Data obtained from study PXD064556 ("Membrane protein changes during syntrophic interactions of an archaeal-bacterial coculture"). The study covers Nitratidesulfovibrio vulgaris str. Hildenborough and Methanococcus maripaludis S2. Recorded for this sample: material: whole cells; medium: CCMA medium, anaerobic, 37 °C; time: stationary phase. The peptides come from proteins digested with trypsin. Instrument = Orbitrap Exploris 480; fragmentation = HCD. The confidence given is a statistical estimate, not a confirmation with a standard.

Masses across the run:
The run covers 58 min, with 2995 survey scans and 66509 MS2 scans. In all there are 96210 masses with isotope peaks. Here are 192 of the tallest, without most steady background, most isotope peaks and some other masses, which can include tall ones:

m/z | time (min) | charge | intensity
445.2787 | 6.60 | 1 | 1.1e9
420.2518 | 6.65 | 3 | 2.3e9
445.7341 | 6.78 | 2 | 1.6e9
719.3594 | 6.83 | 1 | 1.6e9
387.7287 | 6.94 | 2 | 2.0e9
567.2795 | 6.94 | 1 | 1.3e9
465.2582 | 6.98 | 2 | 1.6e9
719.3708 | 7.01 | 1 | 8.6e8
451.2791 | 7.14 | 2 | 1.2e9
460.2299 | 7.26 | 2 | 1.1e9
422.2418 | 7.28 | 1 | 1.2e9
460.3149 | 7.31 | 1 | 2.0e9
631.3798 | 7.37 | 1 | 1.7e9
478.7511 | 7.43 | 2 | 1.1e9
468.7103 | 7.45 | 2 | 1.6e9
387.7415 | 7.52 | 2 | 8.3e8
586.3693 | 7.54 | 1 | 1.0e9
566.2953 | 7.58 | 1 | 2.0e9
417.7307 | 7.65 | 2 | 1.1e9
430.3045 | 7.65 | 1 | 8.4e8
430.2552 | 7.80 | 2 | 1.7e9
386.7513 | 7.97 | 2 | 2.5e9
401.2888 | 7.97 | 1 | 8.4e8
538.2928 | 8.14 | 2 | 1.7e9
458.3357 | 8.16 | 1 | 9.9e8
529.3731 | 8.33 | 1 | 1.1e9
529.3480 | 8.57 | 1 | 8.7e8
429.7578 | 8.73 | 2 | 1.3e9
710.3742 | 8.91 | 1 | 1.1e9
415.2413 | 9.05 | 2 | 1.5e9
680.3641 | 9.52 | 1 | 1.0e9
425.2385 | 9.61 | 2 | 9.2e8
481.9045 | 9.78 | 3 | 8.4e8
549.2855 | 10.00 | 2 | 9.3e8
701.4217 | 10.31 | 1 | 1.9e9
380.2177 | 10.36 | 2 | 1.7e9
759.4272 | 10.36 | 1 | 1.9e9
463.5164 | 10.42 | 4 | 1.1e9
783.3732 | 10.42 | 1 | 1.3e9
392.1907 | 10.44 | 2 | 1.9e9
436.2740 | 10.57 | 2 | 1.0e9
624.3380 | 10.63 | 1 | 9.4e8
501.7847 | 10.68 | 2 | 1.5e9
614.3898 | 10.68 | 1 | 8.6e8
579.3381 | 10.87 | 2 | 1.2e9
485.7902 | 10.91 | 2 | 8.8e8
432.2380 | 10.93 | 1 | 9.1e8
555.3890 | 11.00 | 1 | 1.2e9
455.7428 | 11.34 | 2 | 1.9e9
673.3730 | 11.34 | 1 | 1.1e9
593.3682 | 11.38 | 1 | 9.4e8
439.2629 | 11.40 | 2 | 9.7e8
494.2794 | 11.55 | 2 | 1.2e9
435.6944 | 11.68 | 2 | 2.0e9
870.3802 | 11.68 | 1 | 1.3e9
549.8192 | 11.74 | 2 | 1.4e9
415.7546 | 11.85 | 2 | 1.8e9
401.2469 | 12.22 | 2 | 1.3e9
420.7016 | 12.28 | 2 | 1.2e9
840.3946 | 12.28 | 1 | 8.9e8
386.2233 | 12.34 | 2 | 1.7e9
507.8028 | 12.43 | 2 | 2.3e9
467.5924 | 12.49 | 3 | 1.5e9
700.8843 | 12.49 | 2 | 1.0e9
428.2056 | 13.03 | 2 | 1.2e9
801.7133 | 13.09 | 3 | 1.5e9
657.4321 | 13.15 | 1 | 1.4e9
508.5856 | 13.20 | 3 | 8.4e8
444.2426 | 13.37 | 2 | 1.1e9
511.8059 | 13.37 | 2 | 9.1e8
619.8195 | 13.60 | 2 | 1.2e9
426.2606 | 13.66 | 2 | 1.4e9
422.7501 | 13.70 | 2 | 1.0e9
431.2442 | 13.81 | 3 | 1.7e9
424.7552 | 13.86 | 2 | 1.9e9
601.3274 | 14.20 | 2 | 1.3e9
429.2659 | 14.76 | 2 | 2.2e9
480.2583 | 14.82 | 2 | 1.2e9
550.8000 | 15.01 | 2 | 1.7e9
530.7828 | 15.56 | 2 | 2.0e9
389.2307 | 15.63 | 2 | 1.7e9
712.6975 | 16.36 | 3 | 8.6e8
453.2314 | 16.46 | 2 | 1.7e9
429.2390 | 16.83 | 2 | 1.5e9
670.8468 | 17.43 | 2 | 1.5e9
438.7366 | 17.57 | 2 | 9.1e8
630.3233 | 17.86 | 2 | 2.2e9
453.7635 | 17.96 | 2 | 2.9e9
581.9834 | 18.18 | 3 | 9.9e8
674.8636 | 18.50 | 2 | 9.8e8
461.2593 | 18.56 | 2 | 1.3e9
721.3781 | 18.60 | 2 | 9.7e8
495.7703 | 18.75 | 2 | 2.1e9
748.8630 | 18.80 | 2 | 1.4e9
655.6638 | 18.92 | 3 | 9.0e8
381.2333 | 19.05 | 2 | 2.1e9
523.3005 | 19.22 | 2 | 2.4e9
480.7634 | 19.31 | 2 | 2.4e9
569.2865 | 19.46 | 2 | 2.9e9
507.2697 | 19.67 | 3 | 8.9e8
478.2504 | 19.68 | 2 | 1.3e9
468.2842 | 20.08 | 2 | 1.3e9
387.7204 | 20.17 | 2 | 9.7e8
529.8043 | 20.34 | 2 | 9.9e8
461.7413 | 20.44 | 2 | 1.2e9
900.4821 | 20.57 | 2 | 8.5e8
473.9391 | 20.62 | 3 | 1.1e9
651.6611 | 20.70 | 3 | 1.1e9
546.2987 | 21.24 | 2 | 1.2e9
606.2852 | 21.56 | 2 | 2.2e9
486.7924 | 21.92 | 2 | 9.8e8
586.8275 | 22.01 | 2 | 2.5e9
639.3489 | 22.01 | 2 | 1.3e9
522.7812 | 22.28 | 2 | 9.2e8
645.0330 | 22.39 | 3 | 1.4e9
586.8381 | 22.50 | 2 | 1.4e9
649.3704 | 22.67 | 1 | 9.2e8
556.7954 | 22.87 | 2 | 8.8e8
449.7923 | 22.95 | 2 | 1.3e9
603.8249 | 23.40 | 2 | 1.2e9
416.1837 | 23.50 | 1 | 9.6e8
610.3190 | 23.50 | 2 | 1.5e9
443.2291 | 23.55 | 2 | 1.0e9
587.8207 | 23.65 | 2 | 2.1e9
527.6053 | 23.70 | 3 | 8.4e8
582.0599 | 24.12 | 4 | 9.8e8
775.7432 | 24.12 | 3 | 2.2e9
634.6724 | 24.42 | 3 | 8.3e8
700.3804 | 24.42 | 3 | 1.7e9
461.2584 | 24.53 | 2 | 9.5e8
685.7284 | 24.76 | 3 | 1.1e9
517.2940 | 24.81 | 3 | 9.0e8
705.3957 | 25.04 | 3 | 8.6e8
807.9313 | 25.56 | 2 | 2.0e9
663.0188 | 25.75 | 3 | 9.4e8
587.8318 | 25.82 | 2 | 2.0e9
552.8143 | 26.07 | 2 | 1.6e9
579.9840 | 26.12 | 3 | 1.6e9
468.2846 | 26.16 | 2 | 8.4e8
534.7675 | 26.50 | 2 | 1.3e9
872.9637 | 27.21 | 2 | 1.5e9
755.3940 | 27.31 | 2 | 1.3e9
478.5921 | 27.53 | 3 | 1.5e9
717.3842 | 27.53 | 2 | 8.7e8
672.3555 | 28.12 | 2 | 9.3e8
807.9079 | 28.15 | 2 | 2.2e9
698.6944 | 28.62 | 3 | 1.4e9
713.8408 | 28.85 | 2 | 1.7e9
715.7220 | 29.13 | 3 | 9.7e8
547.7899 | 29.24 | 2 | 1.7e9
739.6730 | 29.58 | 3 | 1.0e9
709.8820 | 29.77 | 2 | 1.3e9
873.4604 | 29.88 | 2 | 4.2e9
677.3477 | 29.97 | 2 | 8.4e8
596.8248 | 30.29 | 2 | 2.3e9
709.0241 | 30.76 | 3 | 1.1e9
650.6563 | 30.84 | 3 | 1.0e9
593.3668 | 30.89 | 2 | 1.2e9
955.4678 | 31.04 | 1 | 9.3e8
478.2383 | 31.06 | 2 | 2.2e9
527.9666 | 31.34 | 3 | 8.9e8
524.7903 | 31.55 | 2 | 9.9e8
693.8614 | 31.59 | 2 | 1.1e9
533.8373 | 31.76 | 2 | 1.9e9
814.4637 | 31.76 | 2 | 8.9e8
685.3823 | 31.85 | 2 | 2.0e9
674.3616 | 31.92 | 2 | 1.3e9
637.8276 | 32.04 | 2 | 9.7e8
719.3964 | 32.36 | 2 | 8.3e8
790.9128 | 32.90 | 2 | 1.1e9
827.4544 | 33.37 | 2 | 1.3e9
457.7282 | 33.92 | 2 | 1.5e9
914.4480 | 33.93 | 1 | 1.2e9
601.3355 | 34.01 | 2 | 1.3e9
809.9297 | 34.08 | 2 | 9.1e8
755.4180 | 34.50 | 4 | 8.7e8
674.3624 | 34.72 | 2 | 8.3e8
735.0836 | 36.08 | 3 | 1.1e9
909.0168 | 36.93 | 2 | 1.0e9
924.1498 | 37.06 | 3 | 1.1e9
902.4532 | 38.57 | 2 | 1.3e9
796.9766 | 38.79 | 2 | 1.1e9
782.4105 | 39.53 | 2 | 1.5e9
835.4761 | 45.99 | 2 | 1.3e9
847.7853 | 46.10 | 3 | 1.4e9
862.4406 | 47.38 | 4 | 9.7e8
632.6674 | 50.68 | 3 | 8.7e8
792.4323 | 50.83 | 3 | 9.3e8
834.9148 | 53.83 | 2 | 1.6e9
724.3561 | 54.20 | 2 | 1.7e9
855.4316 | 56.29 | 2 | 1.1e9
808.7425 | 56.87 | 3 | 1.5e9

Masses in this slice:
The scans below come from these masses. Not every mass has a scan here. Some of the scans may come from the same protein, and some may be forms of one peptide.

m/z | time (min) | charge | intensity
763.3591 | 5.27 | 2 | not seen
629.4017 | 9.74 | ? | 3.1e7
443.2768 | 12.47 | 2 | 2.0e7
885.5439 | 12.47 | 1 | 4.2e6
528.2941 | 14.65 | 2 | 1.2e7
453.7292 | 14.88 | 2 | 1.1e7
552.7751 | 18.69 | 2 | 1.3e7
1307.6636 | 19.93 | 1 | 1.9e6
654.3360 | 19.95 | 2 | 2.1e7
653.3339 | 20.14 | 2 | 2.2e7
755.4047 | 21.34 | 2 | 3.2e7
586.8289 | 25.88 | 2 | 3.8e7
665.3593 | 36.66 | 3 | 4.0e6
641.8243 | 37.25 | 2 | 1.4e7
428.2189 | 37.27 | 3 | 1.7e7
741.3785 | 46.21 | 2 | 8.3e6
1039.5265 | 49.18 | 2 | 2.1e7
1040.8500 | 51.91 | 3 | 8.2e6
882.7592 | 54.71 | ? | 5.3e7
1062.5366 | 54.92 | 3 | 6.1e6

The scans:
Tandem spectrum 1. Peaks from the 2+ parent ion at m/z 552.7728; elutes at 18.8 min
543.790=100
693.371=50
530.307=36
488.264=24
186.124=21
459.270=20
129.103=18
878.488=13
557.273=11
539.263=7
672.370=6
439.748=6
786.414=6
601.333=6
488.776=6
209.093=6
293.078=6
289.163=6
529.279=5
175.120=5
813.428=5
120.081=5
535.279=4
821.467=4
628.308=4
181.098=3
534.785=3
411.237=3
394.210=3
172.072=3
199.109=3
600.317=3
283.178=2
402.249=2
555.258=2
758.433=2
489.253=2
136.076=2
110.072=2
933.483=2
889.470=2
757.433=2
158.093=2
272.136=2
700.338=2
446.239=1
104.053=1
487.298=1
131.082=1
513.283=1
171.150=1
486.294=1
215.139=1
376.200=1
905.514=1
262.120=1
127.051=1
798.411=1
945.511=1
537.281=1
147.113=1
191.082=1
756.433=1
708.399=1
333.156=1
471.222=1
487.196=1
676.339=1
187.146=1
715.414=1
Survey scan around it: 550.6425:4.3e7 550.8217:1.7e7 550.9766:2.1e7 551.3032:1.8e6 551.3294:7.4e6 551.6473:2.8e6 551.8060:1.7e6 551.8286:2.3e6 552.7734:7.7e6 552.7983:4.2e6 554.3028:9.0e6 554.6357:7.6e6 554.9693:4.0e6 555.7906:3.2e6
Candidate: GNFNALPSER
Conf.: fairly confident
Source protein: Methyl-accepting chemotaxis protein, putative (DVU_2309, Q729P1, Nitratidesulfovibrio vulgaris)
Labelled peaks: 175.120 = y1 +R, 601.333 = y5, 672.370 = y6 +A, 786.414 = y7 +N, 933.483 = y8 +F, 172.072 = b2 +GN, 158.093 = y1-NH3, 471.222 = y4-NH3, 487.196 = b5-NH3, 120.081 = Imm-F

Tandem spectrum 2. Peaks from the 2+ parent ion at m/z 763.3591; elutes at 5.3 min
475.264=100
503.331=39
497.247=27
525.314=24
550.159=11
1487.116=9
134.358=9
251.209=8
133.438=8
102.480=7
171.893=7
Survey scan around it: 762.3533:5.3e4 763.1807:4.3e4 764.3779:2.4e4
Candidate: no confident match

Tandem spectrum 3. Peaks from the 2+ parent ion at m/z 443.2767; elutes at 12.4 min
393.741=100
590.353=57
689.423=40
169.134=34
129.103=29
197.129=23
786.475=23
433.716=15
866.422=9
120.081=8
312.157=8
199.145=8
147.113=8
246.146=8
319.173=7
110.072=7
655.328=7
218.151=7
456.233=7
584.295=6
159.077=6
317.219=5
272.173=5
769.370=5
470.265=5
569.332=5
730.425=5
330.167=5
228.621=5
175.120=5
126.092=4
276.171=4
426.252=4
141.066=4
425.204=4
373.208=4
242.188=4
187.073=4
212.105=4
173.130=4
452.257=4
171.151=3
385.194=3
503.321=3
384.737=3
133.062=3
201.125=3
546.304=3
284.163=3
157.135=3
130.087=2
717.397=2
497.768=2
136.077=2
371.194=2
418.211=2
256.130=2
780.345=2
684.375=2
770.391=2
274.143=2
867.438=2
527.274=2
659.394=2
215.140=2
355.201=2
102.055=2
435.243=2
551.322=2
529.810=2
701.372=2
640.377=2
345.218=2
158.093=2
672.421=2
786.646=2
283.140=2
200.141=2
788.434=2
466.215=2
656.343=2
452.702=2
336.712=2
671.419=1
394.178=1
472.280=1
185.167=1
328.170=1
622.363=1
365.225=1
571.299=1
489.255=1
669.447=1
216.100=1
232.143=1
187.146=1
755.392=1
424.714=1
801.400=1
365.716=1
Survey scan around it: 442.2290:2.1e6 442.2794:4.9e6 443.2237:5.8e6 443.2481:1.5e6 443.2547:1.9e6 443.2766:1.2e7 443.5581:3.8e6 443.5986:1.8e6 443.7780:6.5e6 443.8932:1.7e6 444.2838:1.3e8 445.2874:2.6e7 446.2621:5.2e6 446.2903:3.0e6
Candidate: VPVSSVVAK
Conf.: confident
Source protein: Methyl-accepting chemotaxis protein, putative (DVU_2309, Q729P1, Nitratidesulfovibrio vulgaris)
Labelled peaks: 147.113 = y1 +K, 218.151 = y2 +A, 317.219 = y3 +V, 503.321 = y5 +SV, 590.353 = y6 +S, 689.423 = y7 +V, 345.218 = y7^2, 786.475 = y8 +P, 393.741 = y8^2, 197.129 = b2 +VP, 470.265 = b5 +VSS, 569.332 = b6 +V, 129.103 = y1-H2O, 130.087 = y1-NH3, 200.141 = y2-H2O, 201.125 = y2-NH3, 384.737 = y8-H2O^2, 452.257 = b5-H2O, 551.322 = b6-H2O, 169.134 = a2, 171.151 = internal VV-CO, 199.145 = internal VV, 256.130 = internal VSS-H2O, 274.143 = internal VSS, 284.163 = internal PVS, 371.194 = internal PVSS, 373.208 = internal VSSV

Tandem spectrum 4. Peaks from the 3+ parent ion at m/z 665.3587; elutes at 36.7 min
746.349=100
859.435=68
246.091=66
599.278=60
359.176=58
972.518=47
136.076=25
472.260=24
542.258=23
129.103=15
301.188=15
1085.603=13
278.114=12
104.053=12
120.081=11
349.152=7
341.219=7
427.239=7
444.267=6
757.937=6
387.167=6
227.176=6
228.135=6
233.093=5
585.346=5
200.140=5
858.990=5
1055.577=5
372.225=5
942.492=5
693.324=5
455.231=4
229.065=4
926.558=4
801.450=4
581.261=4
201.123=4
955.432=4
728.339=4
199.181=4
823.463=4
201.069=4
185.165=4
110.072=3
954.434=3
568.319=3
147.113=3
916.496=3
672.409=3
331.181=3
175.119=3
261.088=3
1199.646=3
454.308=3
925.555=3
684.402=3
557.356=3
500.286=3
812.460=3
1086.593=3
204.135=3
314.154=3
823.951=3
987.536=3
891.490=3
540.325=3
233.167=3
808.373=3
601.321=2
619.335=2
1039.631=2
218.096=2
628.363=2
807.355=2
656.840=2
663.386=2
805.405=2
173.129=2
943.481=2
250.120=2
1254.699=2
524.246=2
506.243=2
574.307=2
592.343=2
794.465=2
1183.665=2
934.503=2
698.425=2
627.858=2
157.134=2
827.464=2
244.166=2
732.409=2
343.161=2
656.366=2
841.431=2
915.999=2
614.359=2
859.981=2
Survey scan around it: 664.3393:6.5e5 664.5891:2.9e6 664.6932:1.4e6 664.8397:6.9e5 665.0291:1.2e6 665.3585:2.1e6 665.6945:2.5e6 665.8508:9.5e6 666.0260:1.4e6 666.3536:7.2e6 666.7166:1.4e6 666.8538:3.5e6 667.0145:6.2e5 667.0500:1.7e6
Candidate: YNAMFLAKLDEVVQAPGK
Conf.: confident
Source protein: Methyl-accepting chemotaxis protein, putative (DVU_2309, Q729P1, Nitratidesulfovibrio vulgaris)
Labelled peaks: 147.113 = y1 +K, 204.135 = y2 +G, 301.188 = y3 +P, 372.225 = y4 +A, 500.286 = y5 +Q, 698.425 = y7 +VV, 827.464 = y8 +E, 942.492 = y9 +D, 1055.577 = y10 +L, 1183.665 = y11 +K, 592.343 = y11^2, 1254.699 = y12 +A, 627.858 = y12^2, 684.402 = y13^2 +L, 757.937 = y14^2 +F, 823.463 = y15^2 +M, 915.999 = y17^2 +NA, 278.114 = b2 +YN, 349.152 = b3 +A, 129.103 = y1-H2O, 261.088 = b2-NH3, 250.120 = a2, 104.053 = Imm-M, 120.081 = Imm-F, 136.076 = Imm-Y, 628.363 = y12^2 M+1, 916.496 = y17^2 M+1
Another precursor seems to contribute: RGVTLSPTLLFNPEEYR, 3+, precursor 664.69. Ions: 175.119 = y1, 693.324 = y5, 812.460 = b8, 925.555 = b9, 954.434 = y7

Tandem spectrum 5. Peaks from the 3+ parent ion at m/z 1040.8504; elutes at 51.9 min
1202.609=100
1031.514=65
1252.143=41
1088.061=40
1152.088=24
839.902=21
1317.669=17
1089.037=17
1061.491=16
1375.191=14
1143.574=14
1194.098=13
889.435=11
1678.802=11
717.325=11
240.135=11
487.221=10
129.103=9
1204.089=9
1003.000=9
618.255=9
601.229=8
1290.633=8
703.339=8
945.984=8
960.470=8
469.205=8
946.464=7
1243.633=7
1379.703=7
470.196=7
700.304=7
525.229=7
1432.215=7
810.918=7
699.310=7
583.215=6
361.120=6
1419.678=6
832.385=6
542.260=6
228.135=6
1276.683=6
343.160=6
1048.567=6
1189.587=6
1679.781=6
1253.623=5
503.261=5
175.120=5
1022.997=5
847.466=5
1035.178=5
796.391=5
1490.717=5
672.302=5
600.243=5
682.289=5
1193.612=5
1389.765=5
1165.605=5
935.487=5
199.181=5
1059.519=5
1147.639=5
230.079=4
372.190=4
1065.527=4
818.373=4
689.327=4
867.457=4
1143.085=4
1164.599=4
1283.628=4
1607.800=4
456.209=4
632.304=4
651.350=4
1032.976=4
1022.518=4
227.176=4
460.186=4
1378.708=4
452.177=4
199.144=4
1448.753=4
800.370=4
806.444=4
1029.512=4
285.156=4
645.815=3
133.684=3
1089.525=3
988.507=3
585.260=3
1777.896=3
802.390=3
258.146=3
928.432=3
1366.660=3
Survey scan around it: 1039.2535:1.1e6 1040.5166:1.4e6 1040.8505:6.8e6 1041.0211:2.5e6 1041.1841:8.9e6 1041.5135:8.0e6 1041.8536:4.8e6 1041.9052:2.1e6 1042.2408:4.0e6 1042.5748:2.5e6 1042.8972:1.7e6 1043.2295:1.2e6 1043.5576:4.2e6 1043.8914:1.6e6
Candidate: GSLNDMVTQLGNLVSTAETKTQEAEEQAR
Conf.: confident
Source protein: Methyl-accepting chemotaxis protein, putative (DVU_2309, Q729P1, Nitratidesulfovibrio vulgaris)
Labelled peaks: 175.120 = y1 +R, 503.261 = y4 +EQA, 632.304 = y5 +E, 703.339 = y6 +A, 832.385 = y7 +E, 1061.491 = y9 +TQ, 1189.587 = y10 +K, 1290.633 = y11 +T, 645.815 = y11^2, 1419.678 = y12 +E, 1490.717 = y13 +A, 796.391 = y14^2 +T, 1678.802 = y15 +S, 839.902 = y15^2, 889.435 = y16^2 +V, 945.984 = y17^2 +L, 1003.000 = y18^2 +N, 1031.514 = y19^2 +G, 1088.061 = y20^2 +L, 1152.088 = y21^2 +Q, 1202.609 = y22^2 +T, 1252.143 = y23^2 +V, 1317.669 = y24^2 +M, 1375.191 = y25^2 +D, 1432.215 = y26^2 +N, 258.146 = b3 +GSL, 372.190 = b4 +N, 487.221 = b5 +D, 618.255 = b6 +M, 717.325 = b7 +V, 818.373 = b8 +T, 1059.519 = b10 +QL, 1022.518 = y19-H2O^2, 1022.997 = y19-NH3^2, 1143.085 = y21-H2O^2, 1143.574 = y21-NH3^2, 1193.612 = y22-H2O^2, 1194.098 = y22-NH3^2, 1243.633 = y23-NH3^2, 1366.660 = y25-NH3^2, 240.135 = b3-H2O, 469.205 = b5-H2O, 470.196 = b5-NH3, 600.243 = b6-H2O, 601.229 = b6-NH3, 699.310 = b7-H2O, 700.304 = b7-NH3, 800.370 = b8-H2O, 928.432 = b9-H2O, 1035.178 = precursor-NH3^3, 228.135 = internal LN, 230.079 = internal ND, 285.156 = internal LGN, 361.120 = internal NDM, 460.186 = internal NDMV
Another precursor seems to contribute: IIFSKDVSEETQKDIIEVLENGDIFLK, 3+, precursor 1041.56. Ions: 227.176 = b2, 806.444 = y7, 935.487 = y8, 1048.567 = y9, 1147.639 = y10, 1276.683 = y11, 1389.765 = y12

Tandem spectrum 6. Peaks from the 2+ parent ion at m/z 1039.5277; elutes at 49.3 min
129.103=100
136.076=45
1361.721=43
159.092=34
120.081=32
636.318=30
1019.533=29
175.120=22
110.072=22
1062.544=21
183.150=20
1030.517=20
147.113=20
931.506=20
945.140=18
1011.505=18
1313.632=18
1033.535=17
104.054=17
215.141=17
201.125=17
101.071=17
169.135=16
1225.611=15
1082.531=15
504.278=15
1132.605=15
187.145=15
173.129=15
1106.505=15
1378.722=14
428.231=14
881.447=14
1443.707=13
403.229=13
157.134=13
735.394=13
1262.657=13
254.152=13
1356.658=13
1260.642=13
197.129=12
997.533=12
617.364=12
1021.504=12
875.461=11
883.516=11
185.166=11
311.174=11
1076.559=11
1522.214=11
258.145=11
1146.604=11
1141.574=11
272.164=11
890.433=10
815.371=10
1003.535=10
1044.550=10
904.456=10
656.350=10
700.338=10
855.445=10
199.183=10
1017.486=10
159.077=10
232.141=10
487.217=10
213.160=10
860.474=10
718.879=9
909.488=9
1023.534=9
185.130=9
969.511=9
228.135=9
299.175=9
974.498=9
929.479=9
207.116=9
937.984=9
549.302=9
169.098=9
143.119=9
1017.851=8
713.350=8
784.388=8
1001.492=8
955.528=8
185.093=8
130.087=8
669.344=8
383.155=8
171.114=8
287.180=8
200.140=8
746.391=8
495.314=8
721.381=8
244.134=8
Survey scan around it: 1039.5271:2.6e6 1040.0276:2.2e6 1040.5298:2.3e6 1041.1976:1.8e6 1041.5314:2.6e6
Against scan 5, the neutral mass is about 1042.49 Da lighter. Recurring here: scan 5's b3 and b5. Moved by the same mass: that scan's y15 to 636.318 (y6 here).
Candidate: GSLNDMVTQLGNLVSTAETK
Conf.: fairly confident
Source protein: Methyl-accepting chemotaxis protein, putative (DVU_2309, Q729P1, Nitratidesulfovibrio vulgaris)
Labelled peaks: 147.113 = y1 +K, 636.318 = y6, 735.394 = y7 +V, 1019.533 = y10 +GNL, 1132.605 = y11 +L, 1361.721 = y13 +TQ, 258.145 = b3 +GSL, 487.217 = b5 +ND, 129.103 = y1-H2O, 130.087 = y1-NH3, 1030.517 = precursor-H2O^2, 101.071 = Imm-Q, 104.054 = Imm-M

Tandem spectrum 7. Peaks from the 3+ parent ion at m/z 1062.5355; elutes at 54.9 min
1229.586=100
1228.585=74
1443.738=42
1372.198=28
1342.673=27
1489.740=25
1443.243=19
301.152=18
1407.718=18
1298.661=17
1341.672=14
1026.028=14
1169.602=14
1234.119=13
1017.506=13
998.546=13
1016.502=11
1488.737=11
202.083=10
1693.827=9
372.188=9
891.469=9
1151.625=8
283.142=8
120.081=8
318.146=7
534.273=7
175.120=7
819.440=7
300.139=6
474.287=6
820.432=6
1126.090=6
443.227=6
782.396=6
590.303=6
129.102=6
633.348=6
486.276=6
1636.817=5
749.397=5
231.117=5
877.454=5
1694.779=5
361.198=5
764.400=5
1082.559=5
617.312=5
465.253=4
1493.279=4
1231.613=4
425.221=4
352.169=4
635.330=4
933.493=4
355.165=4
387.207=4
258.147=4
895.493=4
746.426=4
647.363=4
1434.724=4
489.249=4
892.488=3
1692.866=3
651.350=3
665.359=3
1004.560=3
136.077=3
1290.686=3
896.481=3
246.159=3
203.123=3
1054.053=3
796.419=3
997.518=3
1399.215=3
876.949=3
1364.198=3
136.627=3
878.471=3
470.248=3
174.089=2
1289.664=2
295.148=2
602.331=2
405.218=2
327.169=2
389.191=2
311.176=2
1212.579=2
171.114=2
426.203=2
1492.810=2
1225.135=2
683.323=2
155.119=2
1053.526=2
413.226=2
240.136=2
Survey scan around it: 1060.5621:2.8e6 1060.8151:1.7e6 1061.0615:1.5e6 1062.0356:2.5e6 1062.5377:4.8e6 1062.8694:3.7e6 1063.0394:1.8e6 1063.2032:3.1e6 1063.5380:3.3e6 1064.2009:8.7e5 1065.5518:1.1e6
Candidate: NSVAAFEESSLGQLDRTNDFIAAFLNEAR
Conf.: fairly confident
Source protein: Methyl-accepting chemotaxis protein, putative (DVU_2309, Q729P1, Nitratidesulfovibrio vulgaris)
Labelled peaks: 175.120 = y1 +R, 246.159 = y2 +A, 489.249 = y4 +NE, 602.331 = y5 +L, 749.397 = y6 +F, 820.432 = y7 +A, 891.469 = y8 +A, 1004.560 = y9 +I, 1151.625 = y10 +F, 819.440 = y14^2, 876.949 = y15^2 +D, 933.493 = y16^2 +L, 997.518 = y17^2 +Q, 1026.028 = y18^2 +G, 1082.559 = y19^2 +L, 1126.090 = y20^2 +S, 1169.602 = y21^2 +S, 1234.119 = y22^2 +E, 1298.661 = y23^2 +E, 1372.198 = y24^2 +F, 1407.718 = y25^2 +A, 1443.243 = y26^2 +A, 202.083 = b2 +NS, 301.152 = b3 +V, 372.188 = b4 +A, 443.227 = b5 +A, 590.303 = b6 +F, 1017.506 = y18-NH3^2, 1225.135 = y22-H2O^2, 1289.664 = y23-H2O^2, 1434.724 = y26-NH3^2, 283.142 = b3-H2O, 355.165 = b4-NH3, 425.221 = b5-H2O, 426.203 = b5-NH3, 174.089 = a2, 240.136 = internal SVA-H2O, 258.147 = internal SVA, 120.081 = Imm-F, 877.454 = y15^2 M+1, 1443.738 = y26^2 M+1

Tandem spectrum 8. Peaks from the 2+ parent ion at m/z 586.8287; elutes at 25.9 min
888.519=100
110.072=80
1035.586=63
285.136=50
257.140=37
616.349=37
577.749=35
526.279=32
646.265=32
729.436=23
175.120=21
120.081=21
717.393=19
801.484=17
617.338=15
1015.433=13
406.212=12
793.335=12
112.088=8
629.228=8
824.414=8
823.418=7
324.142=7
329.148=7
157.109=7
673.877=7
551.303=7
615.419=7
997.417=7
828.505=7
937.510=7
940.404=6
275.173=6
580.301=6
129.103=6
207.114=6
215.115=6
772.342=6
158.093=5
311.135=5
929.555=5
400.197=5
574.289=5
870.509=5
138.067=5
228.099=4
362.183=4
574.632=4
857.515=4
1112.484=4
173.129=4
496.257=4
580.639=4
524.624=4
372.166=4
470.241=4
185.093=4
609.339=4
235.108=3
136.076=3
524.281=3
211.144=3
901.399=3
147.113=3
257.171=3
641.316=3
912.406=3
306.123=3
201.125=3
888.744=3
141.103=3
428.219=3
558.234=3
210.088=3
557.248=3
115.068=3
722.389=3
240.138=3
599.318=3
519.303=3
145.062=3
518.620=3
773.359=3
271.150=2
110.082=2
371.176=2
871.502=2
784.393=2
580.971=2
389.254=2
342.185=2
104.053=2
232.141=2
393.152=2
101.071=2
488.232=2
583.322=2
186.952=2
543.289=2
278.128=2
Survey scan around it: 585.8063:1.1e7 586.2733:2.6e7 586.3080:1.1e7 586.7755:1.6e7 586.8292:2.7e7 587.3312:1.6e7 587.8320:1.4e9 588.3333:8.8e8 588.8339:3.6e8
Candidate: HFSGELLTLR
Conf.: confident
Source protein: Methyl-accepting chemotaxis protein, putative (DVU_2309, Q729P1, Nitratidesulfovibrio vulgaris)
Labelled peaks: 175.120 = y1 +R, 389.254 = y3 +TL, 615.419 = y5 +LL, 801.484 = y7 +GE, 888.519 = y8 +S, 1035.586 = y9 +F, 285.136 = b2 +HF, 372.166 = b3 +S, 558.234 = b5 +GE, 784.393 = b7 +LL, 157.109 = y1-H2O, 158.093 = y1-NH3, 870.509 = y8-H2O, 871.502 = y8-NH3, 257.140 = a2, 145.062 = internal SG, 207.114 = internal FS-CO, 235.108 = internal FS, 110.072 = Imm-H, 112.088 = Imm-R-NH3, 120.081 = Imm-F
Another precursor seems to contribute: RNEMDFFGR, 2+, precursor 586.27. Ions: 232.141 = y2, 271.150 = b2, 400.197 = b3, 526.279 = y4, 646.265 = b5, 772.342 = y6, 793.335 = b6, 940.404 = b7, 997.417 = b8, 1015.433 = y8

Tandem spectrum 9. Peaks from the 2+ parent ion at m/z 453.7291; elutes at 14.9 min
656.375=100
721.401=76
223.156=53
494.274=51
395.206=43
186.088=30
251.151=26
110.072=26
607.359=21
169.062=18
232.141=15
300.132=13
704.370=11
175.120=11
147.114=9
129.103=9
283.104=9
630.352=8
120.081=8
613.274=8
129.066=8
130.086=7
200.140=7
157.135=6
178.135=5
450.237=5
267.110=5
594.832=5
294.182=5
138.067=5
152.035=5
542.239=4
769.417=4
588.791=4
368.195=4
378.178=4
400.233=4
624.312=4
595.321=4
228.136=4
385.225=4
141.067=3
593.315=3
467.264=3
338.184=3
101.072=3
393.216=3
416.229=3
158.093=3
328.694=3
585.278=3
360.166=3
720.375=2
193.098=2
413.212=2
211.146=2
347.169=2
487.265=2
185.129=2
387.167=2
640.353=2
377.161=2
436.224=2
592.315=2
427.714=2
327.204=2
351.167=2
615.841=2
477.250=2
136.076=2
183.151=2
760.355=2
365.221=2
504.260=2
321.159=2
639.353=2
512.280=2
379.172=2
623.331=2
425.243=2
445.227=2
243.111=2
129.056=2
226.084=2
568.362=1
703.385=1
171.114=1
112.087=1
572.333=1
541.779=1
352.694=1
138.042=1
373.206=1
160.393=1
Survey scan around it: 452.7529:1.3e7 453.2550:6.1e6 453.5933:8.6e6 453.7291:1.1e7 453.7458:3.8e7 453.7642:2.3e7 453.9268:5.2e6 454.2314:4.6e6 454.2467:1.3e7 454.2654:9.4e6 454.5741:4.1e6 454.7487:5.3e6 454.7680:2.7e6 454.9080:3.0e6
Candidate: HEQFAFK
Conf.: fairly confident
Source protein: Methyl-accepting chemotaxis protein, putative (DVU_2309, Q729P1, Nitratidesulfovibrio vulgaris)
Labelled peaks: 147.114 = y1 +K, 294.182 = y2 +F, 365.221 = y3 +A, 640.353 = y5 +QF, 267.110 = b2 +HE, 542.239 = b4 +QF, 613.274 = b5 +A, 760.355 = b6 +F, 129.103 = y1-H2O, 130.086 = y1-NH3, 377.161 = b3-H2O, 585.278 = a5, 101.072 = Imm-Q, 110.072 = Imm-H, 120.081 = Imm-F
Another precursor seems to contribute: GQNLVGYR, 2+, precursor 453.75. Ions: 175.120 = y1, 186.088 = b2, 300.132 = b3, 338.184 = y2, 395.206 = y3, 494.274 = y4, 607.359 = y5, 721.401 = y6

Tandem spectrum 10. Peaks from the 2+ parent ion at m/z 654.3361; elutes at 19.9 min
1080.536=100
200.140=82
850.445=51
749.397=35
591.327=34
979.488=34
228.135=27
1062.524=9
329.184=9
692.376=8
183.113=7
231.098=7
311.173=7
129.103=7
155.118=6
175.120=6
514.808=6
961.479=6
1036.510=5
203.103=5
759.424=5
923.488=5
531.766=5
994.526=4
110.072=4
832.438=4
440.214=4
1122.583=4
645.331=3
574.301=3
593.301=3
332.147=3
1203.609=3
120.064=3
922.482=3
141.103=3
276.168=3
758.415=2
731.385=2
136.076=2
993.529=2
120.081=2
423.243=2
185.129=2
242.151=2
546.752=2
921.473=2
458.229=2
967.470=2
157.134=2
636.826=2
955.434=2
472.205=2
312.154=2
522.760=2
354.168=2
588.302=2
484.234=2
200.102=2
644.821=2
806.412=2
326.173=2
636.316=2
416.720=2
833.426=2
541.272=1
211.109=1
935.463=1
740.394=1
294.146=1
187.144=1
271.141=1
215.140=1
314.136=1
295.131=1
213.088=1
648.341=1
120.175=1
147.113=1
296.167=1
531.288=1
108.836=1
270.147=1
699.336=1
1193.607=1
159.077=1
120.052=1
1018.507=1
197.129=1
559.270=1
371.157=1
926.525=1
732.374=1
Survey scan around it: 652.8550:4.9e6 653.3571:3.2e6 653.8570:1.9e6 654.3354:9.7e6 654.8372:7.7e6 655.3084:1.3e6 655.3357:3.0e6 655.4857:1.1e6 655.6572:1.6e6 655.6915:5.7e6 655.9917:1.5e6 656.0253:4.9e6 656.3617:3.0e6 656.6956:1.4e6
Candidate: NITETGTPAFTR
Conf.: confident
Source protein: Methyl-accepting chemotaxis protein, putative (DVU_2309, Q729P1, Nitratidesulfovibrio vulgaris)
Labelled peaks: 175.120 = y1 +R, 276.168 = y2 +T, 591.327 = y5 +PAF, 692.376 = y6 +T, 749.397 = y7 +G, 850.445 = y8 +T, 979.488 = y9 +E, 1080.536 = y10 +T, 228.135 = b2 +NI, 329.184 = b3 +T, 458.229 = b4 +E, 559.270 = b5 +T, 574.301 = y5-NH3, 731.385 = y7-H2O, 732.374 = y7-NH3, 832.438 = y8-H2O, 833.426 = y8-NH3, 416.720 = y8-H2O^2, 961.479 = y9-H2O, 1062.524 = y10-H2O, 531.766 = y10-H2O^2, 211.109 = b2-NH3, 311.173 = b3-H2O, 312.154 = b3-NH3, 440.214 = b4-H2O, 699.336 = b7-H2O, 200.140 = a2, 645.331 = precursor-H2O^2, 159.077 = internal TG, 187.144 = internal IT-CO, 197.129 = internal IT-H2O, 203.103 = internal TE-CO, 213.088 = internal TE-H2O, 215.140 = internal IT, 231.098 = internal TE, 270.147 = internal TPA, 314.136 = internal TET-H2O, 332.147 = internal TET, 120.081 = Imm-F

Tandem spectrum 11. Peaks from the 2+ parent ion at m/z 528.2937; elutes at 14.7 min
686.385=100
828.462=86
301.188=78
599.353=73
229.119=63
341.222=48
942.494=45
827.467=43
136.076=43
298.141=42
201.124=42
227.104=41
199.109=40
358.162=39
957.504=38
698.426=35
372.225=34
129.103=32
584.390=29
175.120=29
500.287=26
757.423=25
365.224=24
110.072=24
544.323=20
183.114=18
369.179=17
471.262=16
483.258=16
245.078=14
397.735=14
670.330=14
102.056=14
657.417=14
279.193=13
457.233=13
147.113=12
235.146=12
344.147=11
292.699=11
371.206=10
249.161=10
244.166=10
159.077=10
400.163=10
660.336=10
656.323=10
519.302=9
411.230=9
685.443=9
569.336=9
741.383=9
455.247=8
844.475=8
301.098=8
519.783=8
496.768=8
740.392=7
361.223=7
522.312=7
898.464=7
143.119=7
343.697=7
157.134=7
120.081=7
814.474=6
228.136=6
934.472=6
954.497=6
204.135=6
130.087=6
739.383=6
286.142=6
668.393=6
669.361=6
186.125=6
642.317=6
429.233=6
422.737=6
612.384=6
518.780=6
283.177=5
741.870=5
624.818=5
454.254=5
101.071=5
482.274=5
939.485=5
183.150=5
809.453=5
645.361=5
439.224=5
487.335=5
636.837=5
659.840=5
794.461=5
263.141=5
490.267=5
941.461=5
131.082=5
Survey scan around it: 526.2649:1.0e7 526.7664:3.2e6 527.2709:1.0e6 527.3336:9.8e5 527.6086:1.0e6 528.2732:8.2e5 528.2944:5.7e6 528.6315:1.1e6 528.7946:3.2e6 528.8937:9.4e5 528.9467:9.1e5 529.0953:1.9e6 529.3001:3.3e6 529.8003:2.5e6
Against scan 4, this peptide measures about 938.48 Da lighter. Shared peaks include that scan's y1, y2, y3, y4, y5, y7, y8 and y9.
Candidate: LDEVVQAPGK
Conf.: confident
Source protein: Methyl-accepting chemotaxis protein, putative (DVU_2309, Q729P1, Nitratidesulfovibrio vulgaris)
Labelled peaks: 147.113 = y1 +K, 204.135 = y2 +G, 301.188 = y3 +P, 372.225 = y4 +A, 500.287 = y5 +Q, 599.353 = y6 +V, 698.426 = y7 +V, 827.467 = y8 +E, 942.494 = y9 +D, 229.119 = b2 +LD, 358.162 = b3 +E, 457.233 = b4 +V, 129.103 = y1-H2O, 130.087 = y1-NH3, 186.125 = y2-H2O, 283.177 = y3-H2O, 483.258 = y5-NH3, 809.453 = y8-H2O, 439.224 = b4-H2O, 201.124 = a2, 429.233 = a4, 519.783 = precursor-NH3^2, 344.147 = internal DEV, 101.071 = Imm-Q, 102.056 = Imm-E

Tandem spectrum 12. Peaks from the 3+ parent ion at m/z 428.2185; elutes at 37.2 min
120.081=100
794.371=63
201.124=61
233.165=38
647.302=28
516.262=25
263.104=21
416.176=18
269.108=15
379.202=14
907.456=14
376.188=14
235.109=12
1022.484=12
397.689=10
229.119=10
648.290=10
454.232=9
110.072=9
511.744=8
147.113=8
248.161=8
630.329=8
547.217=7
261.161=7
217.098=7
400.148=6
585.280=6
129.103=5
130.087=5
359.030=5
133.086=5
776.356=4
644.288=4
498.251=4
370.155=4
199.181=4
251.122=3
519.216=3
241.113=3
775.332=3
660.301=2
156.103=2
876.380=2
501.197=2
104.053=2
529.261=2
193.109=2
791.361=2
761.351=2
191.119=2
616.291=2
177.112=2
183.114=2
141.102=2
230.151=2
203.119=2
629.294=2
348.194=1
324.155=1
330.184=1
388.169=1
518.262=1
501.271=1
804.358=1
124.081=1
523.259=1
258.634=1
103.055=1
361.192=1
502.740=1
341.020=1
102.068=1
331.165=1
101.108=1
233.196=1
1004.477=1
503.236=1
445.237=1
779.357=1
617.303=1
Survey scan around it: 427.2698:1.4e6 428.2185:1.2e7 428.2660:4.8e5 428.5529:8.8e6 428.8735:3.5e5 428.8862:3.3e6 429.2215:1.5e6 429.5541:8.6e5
Candidate: LFDIFMHMTK
Conf.: confident
Source protein: Methyl-accepting chemotaxis protein, putative (DVU_2309, Q729P1, Nitratidesulfovibrio vulgaris)
Labelled peaks: 147.113 = y1 +K, 248.161 = y2 +T, 379.202 = y3 +M, 516.262 = y4 +H, 258.634 = y4^2, 647.302 = y5 +M, 324.155 = y5^2, 794.371 = y6 +F, 397.689 = y6^2, 907.456 = y7 +I, 454.232 = y7^2, 1022.484 = y8 +D, 511.744 = y8^2, 585.280 = y9^2 +F, 261.161 = b2 +LF, 376.188 = b3 +D, 129.103 = y1-H2O, 130.087 = y1-NH3, 230.151 = y2-H2O, 361.192 = y3-H2O, 498.251 = y4-H2O, 629.294 = y5-H2O, 776.356 = y6-H2O, 1004.477 = y8-H2O, 502.740 = y8-H2O^2, 503.236 = y8-NH3^2, 233.165 = a2, 348.194 = a3, 201.124 = internal DI-CO, 229.119 = internal DI, 235.109 = internal FD-CO, 241.113 = internal MH-CO, 263.104 = internal FD, 269.108 = internal MH, 370.155 = internal HMT, 400.148 = internal MHM, 416.176 = internal FMH, 501.197 = internal MHMT, 523.259 = internal FDIF, 529.261 = internal IFMH, 547.217 = internal FMHM, 101.108 = Imm-K, 104.053 = Imm-M, 110.072 = Imm-H, 120.081 = Imm-F

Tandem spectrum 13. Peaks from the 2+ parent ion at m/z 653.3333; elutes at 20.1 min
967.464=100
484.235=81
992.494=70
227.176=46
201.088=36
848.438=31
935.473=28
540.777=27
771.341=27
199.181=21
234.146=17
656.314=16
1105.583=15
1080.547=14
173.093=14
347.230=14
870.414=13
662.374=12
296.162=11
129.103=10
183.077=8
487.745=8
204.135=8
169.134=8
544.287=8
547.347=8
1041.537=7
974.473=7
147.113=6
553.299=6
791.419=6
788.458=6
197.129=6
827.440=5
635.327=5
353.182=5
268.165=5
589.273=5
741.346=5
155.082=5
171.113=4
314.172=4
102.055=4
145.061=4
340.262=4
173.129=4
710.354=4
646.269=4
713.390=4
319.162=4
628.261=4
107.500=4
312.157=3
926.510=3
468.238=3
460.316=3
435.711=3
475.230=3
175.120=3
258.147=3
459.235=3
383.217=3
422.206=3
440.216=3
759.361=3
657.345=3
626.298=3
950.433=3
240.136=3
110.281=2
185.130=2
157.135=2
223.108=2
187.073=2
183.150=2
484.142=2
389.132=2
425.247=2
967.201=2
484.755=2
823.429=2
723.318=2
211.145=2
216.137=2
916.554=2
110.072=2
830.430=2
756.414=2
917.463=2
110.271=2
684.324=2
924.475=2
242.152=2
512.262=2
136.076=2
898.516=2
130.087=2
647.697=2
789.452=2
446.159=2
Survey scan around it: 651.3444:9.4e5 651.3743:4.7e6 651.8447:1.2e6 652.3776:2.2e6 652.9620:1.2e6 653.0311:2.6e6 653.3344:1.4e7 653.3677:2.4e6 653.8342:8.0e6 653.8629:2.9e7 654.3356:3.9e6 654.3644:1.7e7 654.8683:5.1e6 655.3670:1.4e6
Candidate: EALGSGEDSIISK
Conf.: confident
Source protein: Methyl-accepting chemotaxis protein, putative (DVU_2309, Q729P1, Nitratidesulfovibrio vulgaris)
Labelled peaks: 147.113 = y1 +K, 234.146 = y2 +S, 347.230 = y3 +I, 460.316 = y4 +I, 547.347 = y5 +S, 662.374 = y6 +D, 791.419 = y7 +E, 848.438 = y8 +G, 935.473 = y9 +S, 468.238 = y9^2, 992.494 = y10 +G, 1105.583 = y11 +L, 201.088 = b2 +EA, 314.172 = b3 +L, 129.103 = y1-H2O, 130.087 = y1-NH3, 216.137 = y2-H2O, 830.430 = y8-H2O, 917.463 = y9-H2O, 459.235 = y9-H2O^2, 974.473 = y10-H2O, 487.745 = y10-H2O^2, 544.287 = y11-H2O^2, 183.077 = b2-H2O, 296.162 = b3-H2O, 353.182 = b4-H2O, 440.216 = b5-H2O, 102.055 = a1, 173.093 = a2, 240.136 = internal LGS-H2O, 242.152 = internal ALG, 258.147 = internal LGS, 389.132 = internal SGED
Another precursor seems to contribute: ILLPVDGSEHAR, 2+, precursor 653.86. Ions: 175.120 = y1, 227.176 = b2, 340.262 = b3, 383.217 = y3, 512.262 = y4, 656.314 = y6, 771.341 = y7, 870.414 = y8, 967.464 = y9, 1080.547 = y10

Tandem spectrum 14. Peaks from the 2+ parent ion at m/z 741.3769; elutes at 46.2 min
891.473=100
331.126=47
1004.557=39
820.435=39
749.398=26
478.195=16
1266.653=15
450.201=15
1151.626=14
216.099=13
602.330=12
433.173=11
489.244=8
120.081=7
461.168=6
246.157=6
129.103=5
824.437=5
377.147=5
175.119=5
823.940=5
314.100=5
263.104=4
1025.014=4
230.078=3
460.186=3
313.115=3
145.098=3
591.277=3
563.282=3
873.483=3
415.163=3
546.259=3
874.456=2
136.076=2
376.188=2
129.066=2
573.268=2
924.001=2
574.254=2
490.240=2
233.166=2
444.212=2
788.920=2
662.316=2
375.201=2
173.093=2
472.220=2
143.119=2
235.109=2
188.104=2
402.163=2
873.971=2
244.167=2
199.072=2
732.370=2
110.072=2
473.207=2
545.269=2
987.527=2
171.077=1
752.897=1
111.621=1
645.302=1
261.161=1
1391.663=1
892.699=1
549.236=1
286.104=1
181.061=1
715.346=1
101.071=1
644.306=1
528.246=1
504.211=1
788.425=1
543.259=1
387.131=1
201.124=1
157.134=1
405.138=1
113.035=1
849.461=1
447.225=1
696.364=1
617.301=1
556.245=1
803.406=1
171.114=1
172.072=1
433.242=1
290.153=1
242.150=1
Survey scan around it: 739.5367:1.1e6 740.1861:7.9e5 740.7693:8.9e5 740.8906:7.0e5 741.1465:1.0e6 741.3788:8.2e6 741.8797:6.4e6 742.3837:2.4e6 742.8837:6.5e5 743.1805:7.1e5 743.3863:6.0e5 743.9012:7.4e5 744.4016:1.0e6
Against scan 7, the neutral mass is about 1703.85 Da lighter. The peaks in common include that scan's y2, y4, y5, y6, y7, y8, y9 and y10.
Candidate: TNDFIAAFLNEAR
Conf.: confident
Source protein: Methyl-accepting chemotaxis protein, putative (DVU_2309, Q729P1, Nitratidesulfovibrio vulgaris)
Labelled peaks: 175.119 = y1 +R, 246.157 = y2 +A, 375.201 = y3 +E, 489.244 = y4 +N, 602.330 = y5 +L, 749.398 = y6 +F, 820.435 = y7 +A, 891.473 = y8 +A, 1004.557 = y9 +I, 1151.626 = y10 +F, 1266.653 = y11 +D, 216.099 = b2 +TN, 331.126 = b3 +D, 478.195 = b4 +F, 591.277 = b5 +I, 662.316 = b6 +A, 472.220 = y4-NH3, 803.406 = y7-NH3, 987.527 = y9-NH3, 199.072 = b2-NH3, 313.115 = b3-H2O, 314.100 = b3-NH3, 460.186 = b4-H2O, 461.168 = b4-NH3, 573.268 = b5-H2O, 574.254 = b5-NH3, 644.306 = b6-H2O, 715.346 = b7-H2O, 188.104 = a2, 450.201 = a4, 563.282 = a5, 732.370 = precursor-H2O^2, 230.078 = internal ND, 233.166 = internal FI-CO, 235.109 = internal DF-CO, 261.161 = internal FI, 263.104 = internal DF, 290.153 = internal AAF, 376.188 = internal DFI, 377.147 = internal NDF, 447.225 = internal DFIA, 120.081 = Imm-F

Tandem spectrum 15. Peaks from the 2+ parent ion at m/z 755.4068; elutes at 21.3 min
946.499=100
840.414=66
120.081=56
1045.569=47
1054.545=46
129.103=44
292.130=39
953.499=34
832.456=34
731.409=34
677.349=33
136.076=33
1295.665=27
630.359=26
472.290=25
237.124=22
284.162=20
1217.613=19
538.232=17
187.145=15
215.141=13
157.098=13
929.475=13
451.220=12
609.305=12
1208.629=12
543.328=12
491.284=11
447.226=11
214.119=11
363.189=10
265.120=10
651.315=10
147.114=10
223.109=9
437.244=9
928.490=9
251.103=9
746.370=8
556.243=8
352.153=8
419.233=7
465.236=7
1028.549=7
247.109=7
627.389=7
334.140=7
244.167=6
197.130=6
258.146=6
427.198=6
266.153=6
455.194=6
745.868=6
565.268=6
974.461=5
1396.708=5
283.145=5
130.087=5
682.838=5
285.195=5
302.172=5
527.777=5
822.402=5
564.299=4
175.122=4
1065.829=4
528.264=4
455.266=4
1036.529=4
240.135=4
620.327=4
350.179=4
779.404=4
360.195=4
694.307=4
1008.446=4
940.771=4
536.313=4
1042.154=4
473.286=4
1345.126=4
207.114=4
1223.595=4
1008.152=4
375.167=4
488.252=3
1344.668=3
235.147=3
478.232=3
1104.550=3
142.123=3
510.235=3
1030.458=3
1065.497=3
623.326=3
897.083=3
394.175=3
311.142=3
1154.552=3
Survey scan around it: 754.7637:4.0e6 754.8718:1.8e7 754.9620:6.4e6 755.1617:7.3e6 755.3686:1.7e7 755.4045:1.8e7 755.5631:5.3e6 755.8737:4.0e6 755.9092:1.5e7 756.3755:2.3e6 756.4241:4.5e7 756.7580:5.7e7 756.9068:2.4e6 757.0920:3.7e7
Candidate: ITSYVNTTSAPSIR
Conf.: confident
Source protein: Methyl-accepting chemotaxis protein, putative (DVU_2309, Q729P1, Nitratidesulfovibrio vulgaris)
Labelled peaks: 175.122 = y1 +R, 472.290 = y4 +PSI, 543.328 = y5 +A, 630.359 = y6 +S, 731.409 = y7 +T, 832.456 = y8 +T, 946.499 = y9 +N, 1045.569 = y10 +V, 1208.629 = y11 +Y, 1295.665 = y12 +S, 1396.708 = y13 +T, 215.141 = b2 +IT, 302.172 = b3 +S, 465.236 = b4 +Y, 564.299 = b5 +V, 779.404 = b7 +NT, 455.266 = y4-NH3, 928.490 = y9-H2O, 929.475 = y9-NH3, 1028.549 = y10-NH3, 197.130 = b2-H2O, 284.162 = b3-H2O, 447.226 = b4-H2O, 187.145 = a2, 437.244 = a4, 536.313 = a5, 334.140 = internal TSY-H2O, 352.153 = internal TSY, 451.220 = internal TSYV, 478.232 = internal YVNT, 136.076 = Imm-Y
Another precursor seems to contribute: SGFYTIYGEKSEK, 2+, precursor 754.87. Ions: 147.114 = y1, 292.130 = b3, 363.189 = y3, 455.194 = b4, 491.284 = y4, 556.243 = b5, 620.327 = y5, 677.349 = y6, 840.414 = y7, 953.499 = y8, 1054.545 = y9, 1217.613 = y10

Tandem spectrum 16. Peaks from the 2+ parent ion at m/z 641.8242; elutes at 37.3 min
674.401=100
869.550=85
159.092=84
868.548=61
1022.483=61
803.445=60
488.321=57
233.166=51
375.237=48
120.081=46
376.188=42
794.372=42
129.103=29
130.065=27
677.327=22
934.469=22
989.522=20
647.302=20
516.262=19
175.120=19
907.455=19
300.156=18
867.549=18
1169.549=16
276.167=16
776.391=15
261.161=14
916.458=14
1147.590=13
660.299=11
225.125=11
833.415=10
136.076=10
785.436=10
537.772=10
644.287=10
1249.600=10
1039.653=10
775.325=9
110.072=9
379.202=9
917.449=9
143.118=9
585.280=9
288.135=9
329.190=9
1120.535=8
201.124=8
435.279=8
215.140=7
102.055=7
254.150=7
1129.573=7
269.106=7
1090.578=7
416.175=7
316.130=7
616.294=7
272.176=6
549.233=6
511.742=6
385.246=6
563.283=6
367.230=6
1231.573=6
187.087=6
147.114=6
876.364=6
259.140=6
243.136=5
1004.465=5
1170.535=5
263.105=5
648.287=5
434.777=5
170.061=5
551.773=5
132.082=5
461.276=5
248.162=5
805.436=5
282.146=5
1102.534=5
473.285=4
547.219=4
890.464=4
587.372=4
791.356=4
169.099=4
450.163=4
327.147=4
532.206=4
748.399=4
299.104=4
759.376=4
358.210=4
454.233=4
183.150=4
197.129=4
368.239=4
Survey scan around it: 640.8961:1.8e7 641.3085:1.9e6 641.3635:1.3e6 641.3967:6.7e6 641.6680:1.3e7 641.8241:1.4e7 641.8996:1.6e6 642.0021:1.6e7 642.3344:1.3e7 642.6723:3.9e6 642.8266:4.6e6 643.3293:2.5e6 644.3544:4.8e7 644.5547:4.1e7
Same neutral mass as scan 12, in a different charge state and at about the same time. Recurring here: that scan's y4, y5, y6, y7, y7^2, y8, y8^2 and y9^2.
Candidate: LFDIFMHMTK
Conf.: confident
Source protein: Methyl-accepting chemotaxis protein, putative (DVU_2309, Q729P1, Nitratidesulfovibrio vulgaris)
Labelled peaks: 147.114 = y1 +K, 248.162 = y2 +T, 379.202 = y3 +M, 516.262 = y4 +H, 647.302 = y5 +M, 794.372 = y6 +F, 907.455 = y7 +I, 454.233 = y7^2, 1022.483 = y8 +D, 511.742 = y8^2, 1169.549 = y9 +F, 585.280 = y9^2, 261.161 = b2 +LF, 376.188 = b3 +D, 129.103 = y1-H2O, 1004.465 = y8-H2O, 233.166 = a2, 416.175 = internal FMH, 547.219 = internal FMHM, 110.072 = Imm-H, 120.081 = Imm-F
Another precursor seems to contribute: KVGYDNVGTWEWIVTR, 3+, precursor 641.67. Ions: 175.120 = y1, 276.167 = y2, 375.237 = y3, 488.321 = y4, 563.283 = b5, 674.401 = y5, 677.327 = b6, 803.445 = y6, 833.415 = b8, 934.469 = b9, 989.522 = y7, 1090.578 = y8, 1147.590 = y9

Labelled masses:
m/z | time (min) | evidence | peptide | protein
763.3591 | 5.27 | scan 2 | no label | -
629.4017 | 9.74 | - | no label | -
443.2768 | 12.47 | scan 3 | VPVSSVVAK | Methyl-accepting chemotaxis protein, putative (Q729P1)
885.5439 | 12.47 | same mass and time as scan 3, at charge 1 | VPVSSVVAK | Methyl-accepting chemotaxis protein, putative (Q729P1)
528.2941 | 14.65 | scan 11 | LDEVVQAPGK | Methyl-accepting chemotaxis protein, putative (Q729P1)
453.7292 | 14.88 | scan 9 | HEQFAFK | Methyl-accepting chemotaxis protein, putative (Q729P1)
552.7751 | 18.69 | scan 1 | GNFNALPSER | Methyl-accepting chemotaxis protein, putative (Q729P1)
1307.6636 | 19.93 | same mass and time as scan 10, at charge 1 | NITETGTPAFTR | Methyl-accepting chemotaxis protein, putative (Q729P1)
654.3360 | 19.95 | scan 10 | NITETGTPAFTR | Methyl-accepting chemotaxis protein, putative (Q729P1)
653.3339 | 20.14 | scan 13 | EALGSGEDSIISK | Methyl-accepting chemotaxis protein, putative (Q729P1)
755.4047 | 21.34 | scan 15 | ITSYVNTTSAPSIR | Methyl-accepting chemotaxis protein, putative (Q729P1)
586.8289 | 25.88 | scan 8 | HFSGELLTLR | Methyl-accepting chemotaxis protein, putative (Q729P1)
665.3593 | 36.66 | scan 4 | YNAMFLAKLDEVVQAPGK | Methyl-accepting chemotaxis protein, putative (Q729P1)
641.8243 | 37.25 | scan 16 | LFDIFMHMTK | Methyl-accepting chemotaxis protein, putative (Q729P1)
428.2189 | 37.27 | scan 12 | LFDIFMHMTK | Methyl-accepting chemotaxis protein, putative (Q729P1)
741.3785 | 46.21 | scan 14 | TNDFIAAFLNEAR | Methyl-accepting chemotaxis protein, putative (Q729P1)
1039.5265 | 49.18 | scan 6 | GSLNDMVTQLGNLVSTAETK | Methyl-accepting chemotaxis protein, putative (Q729P1)
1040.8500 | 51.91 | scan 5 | GSLNDMVTQLGNLVSTAETKTQEAEEQAR | Methyl-accepting chemotaxis protein, putative (Q729P1)
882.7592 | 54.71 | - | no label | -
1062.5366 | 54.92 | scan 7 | NSVAAFEESSLGQLDRTNDFIAAFLNEAR | Methyl-accepting chemotaxis protein, putative (Q729P1)

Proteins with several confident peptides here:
- Scans 1, 3, 4, 5, 6, 7, 8, 9, 10, 11, 12, 13, 14, 15 and 16: 14 peptides of Methyl-accepting chemotaxis protein, putative (DVU_2309, Q729P1, Nitratidesulfovibrio vulgaris). These scans cover residues 33-93, 104-113, 152-164, 172-180, 231-249 and 339-387 of its 695 residues.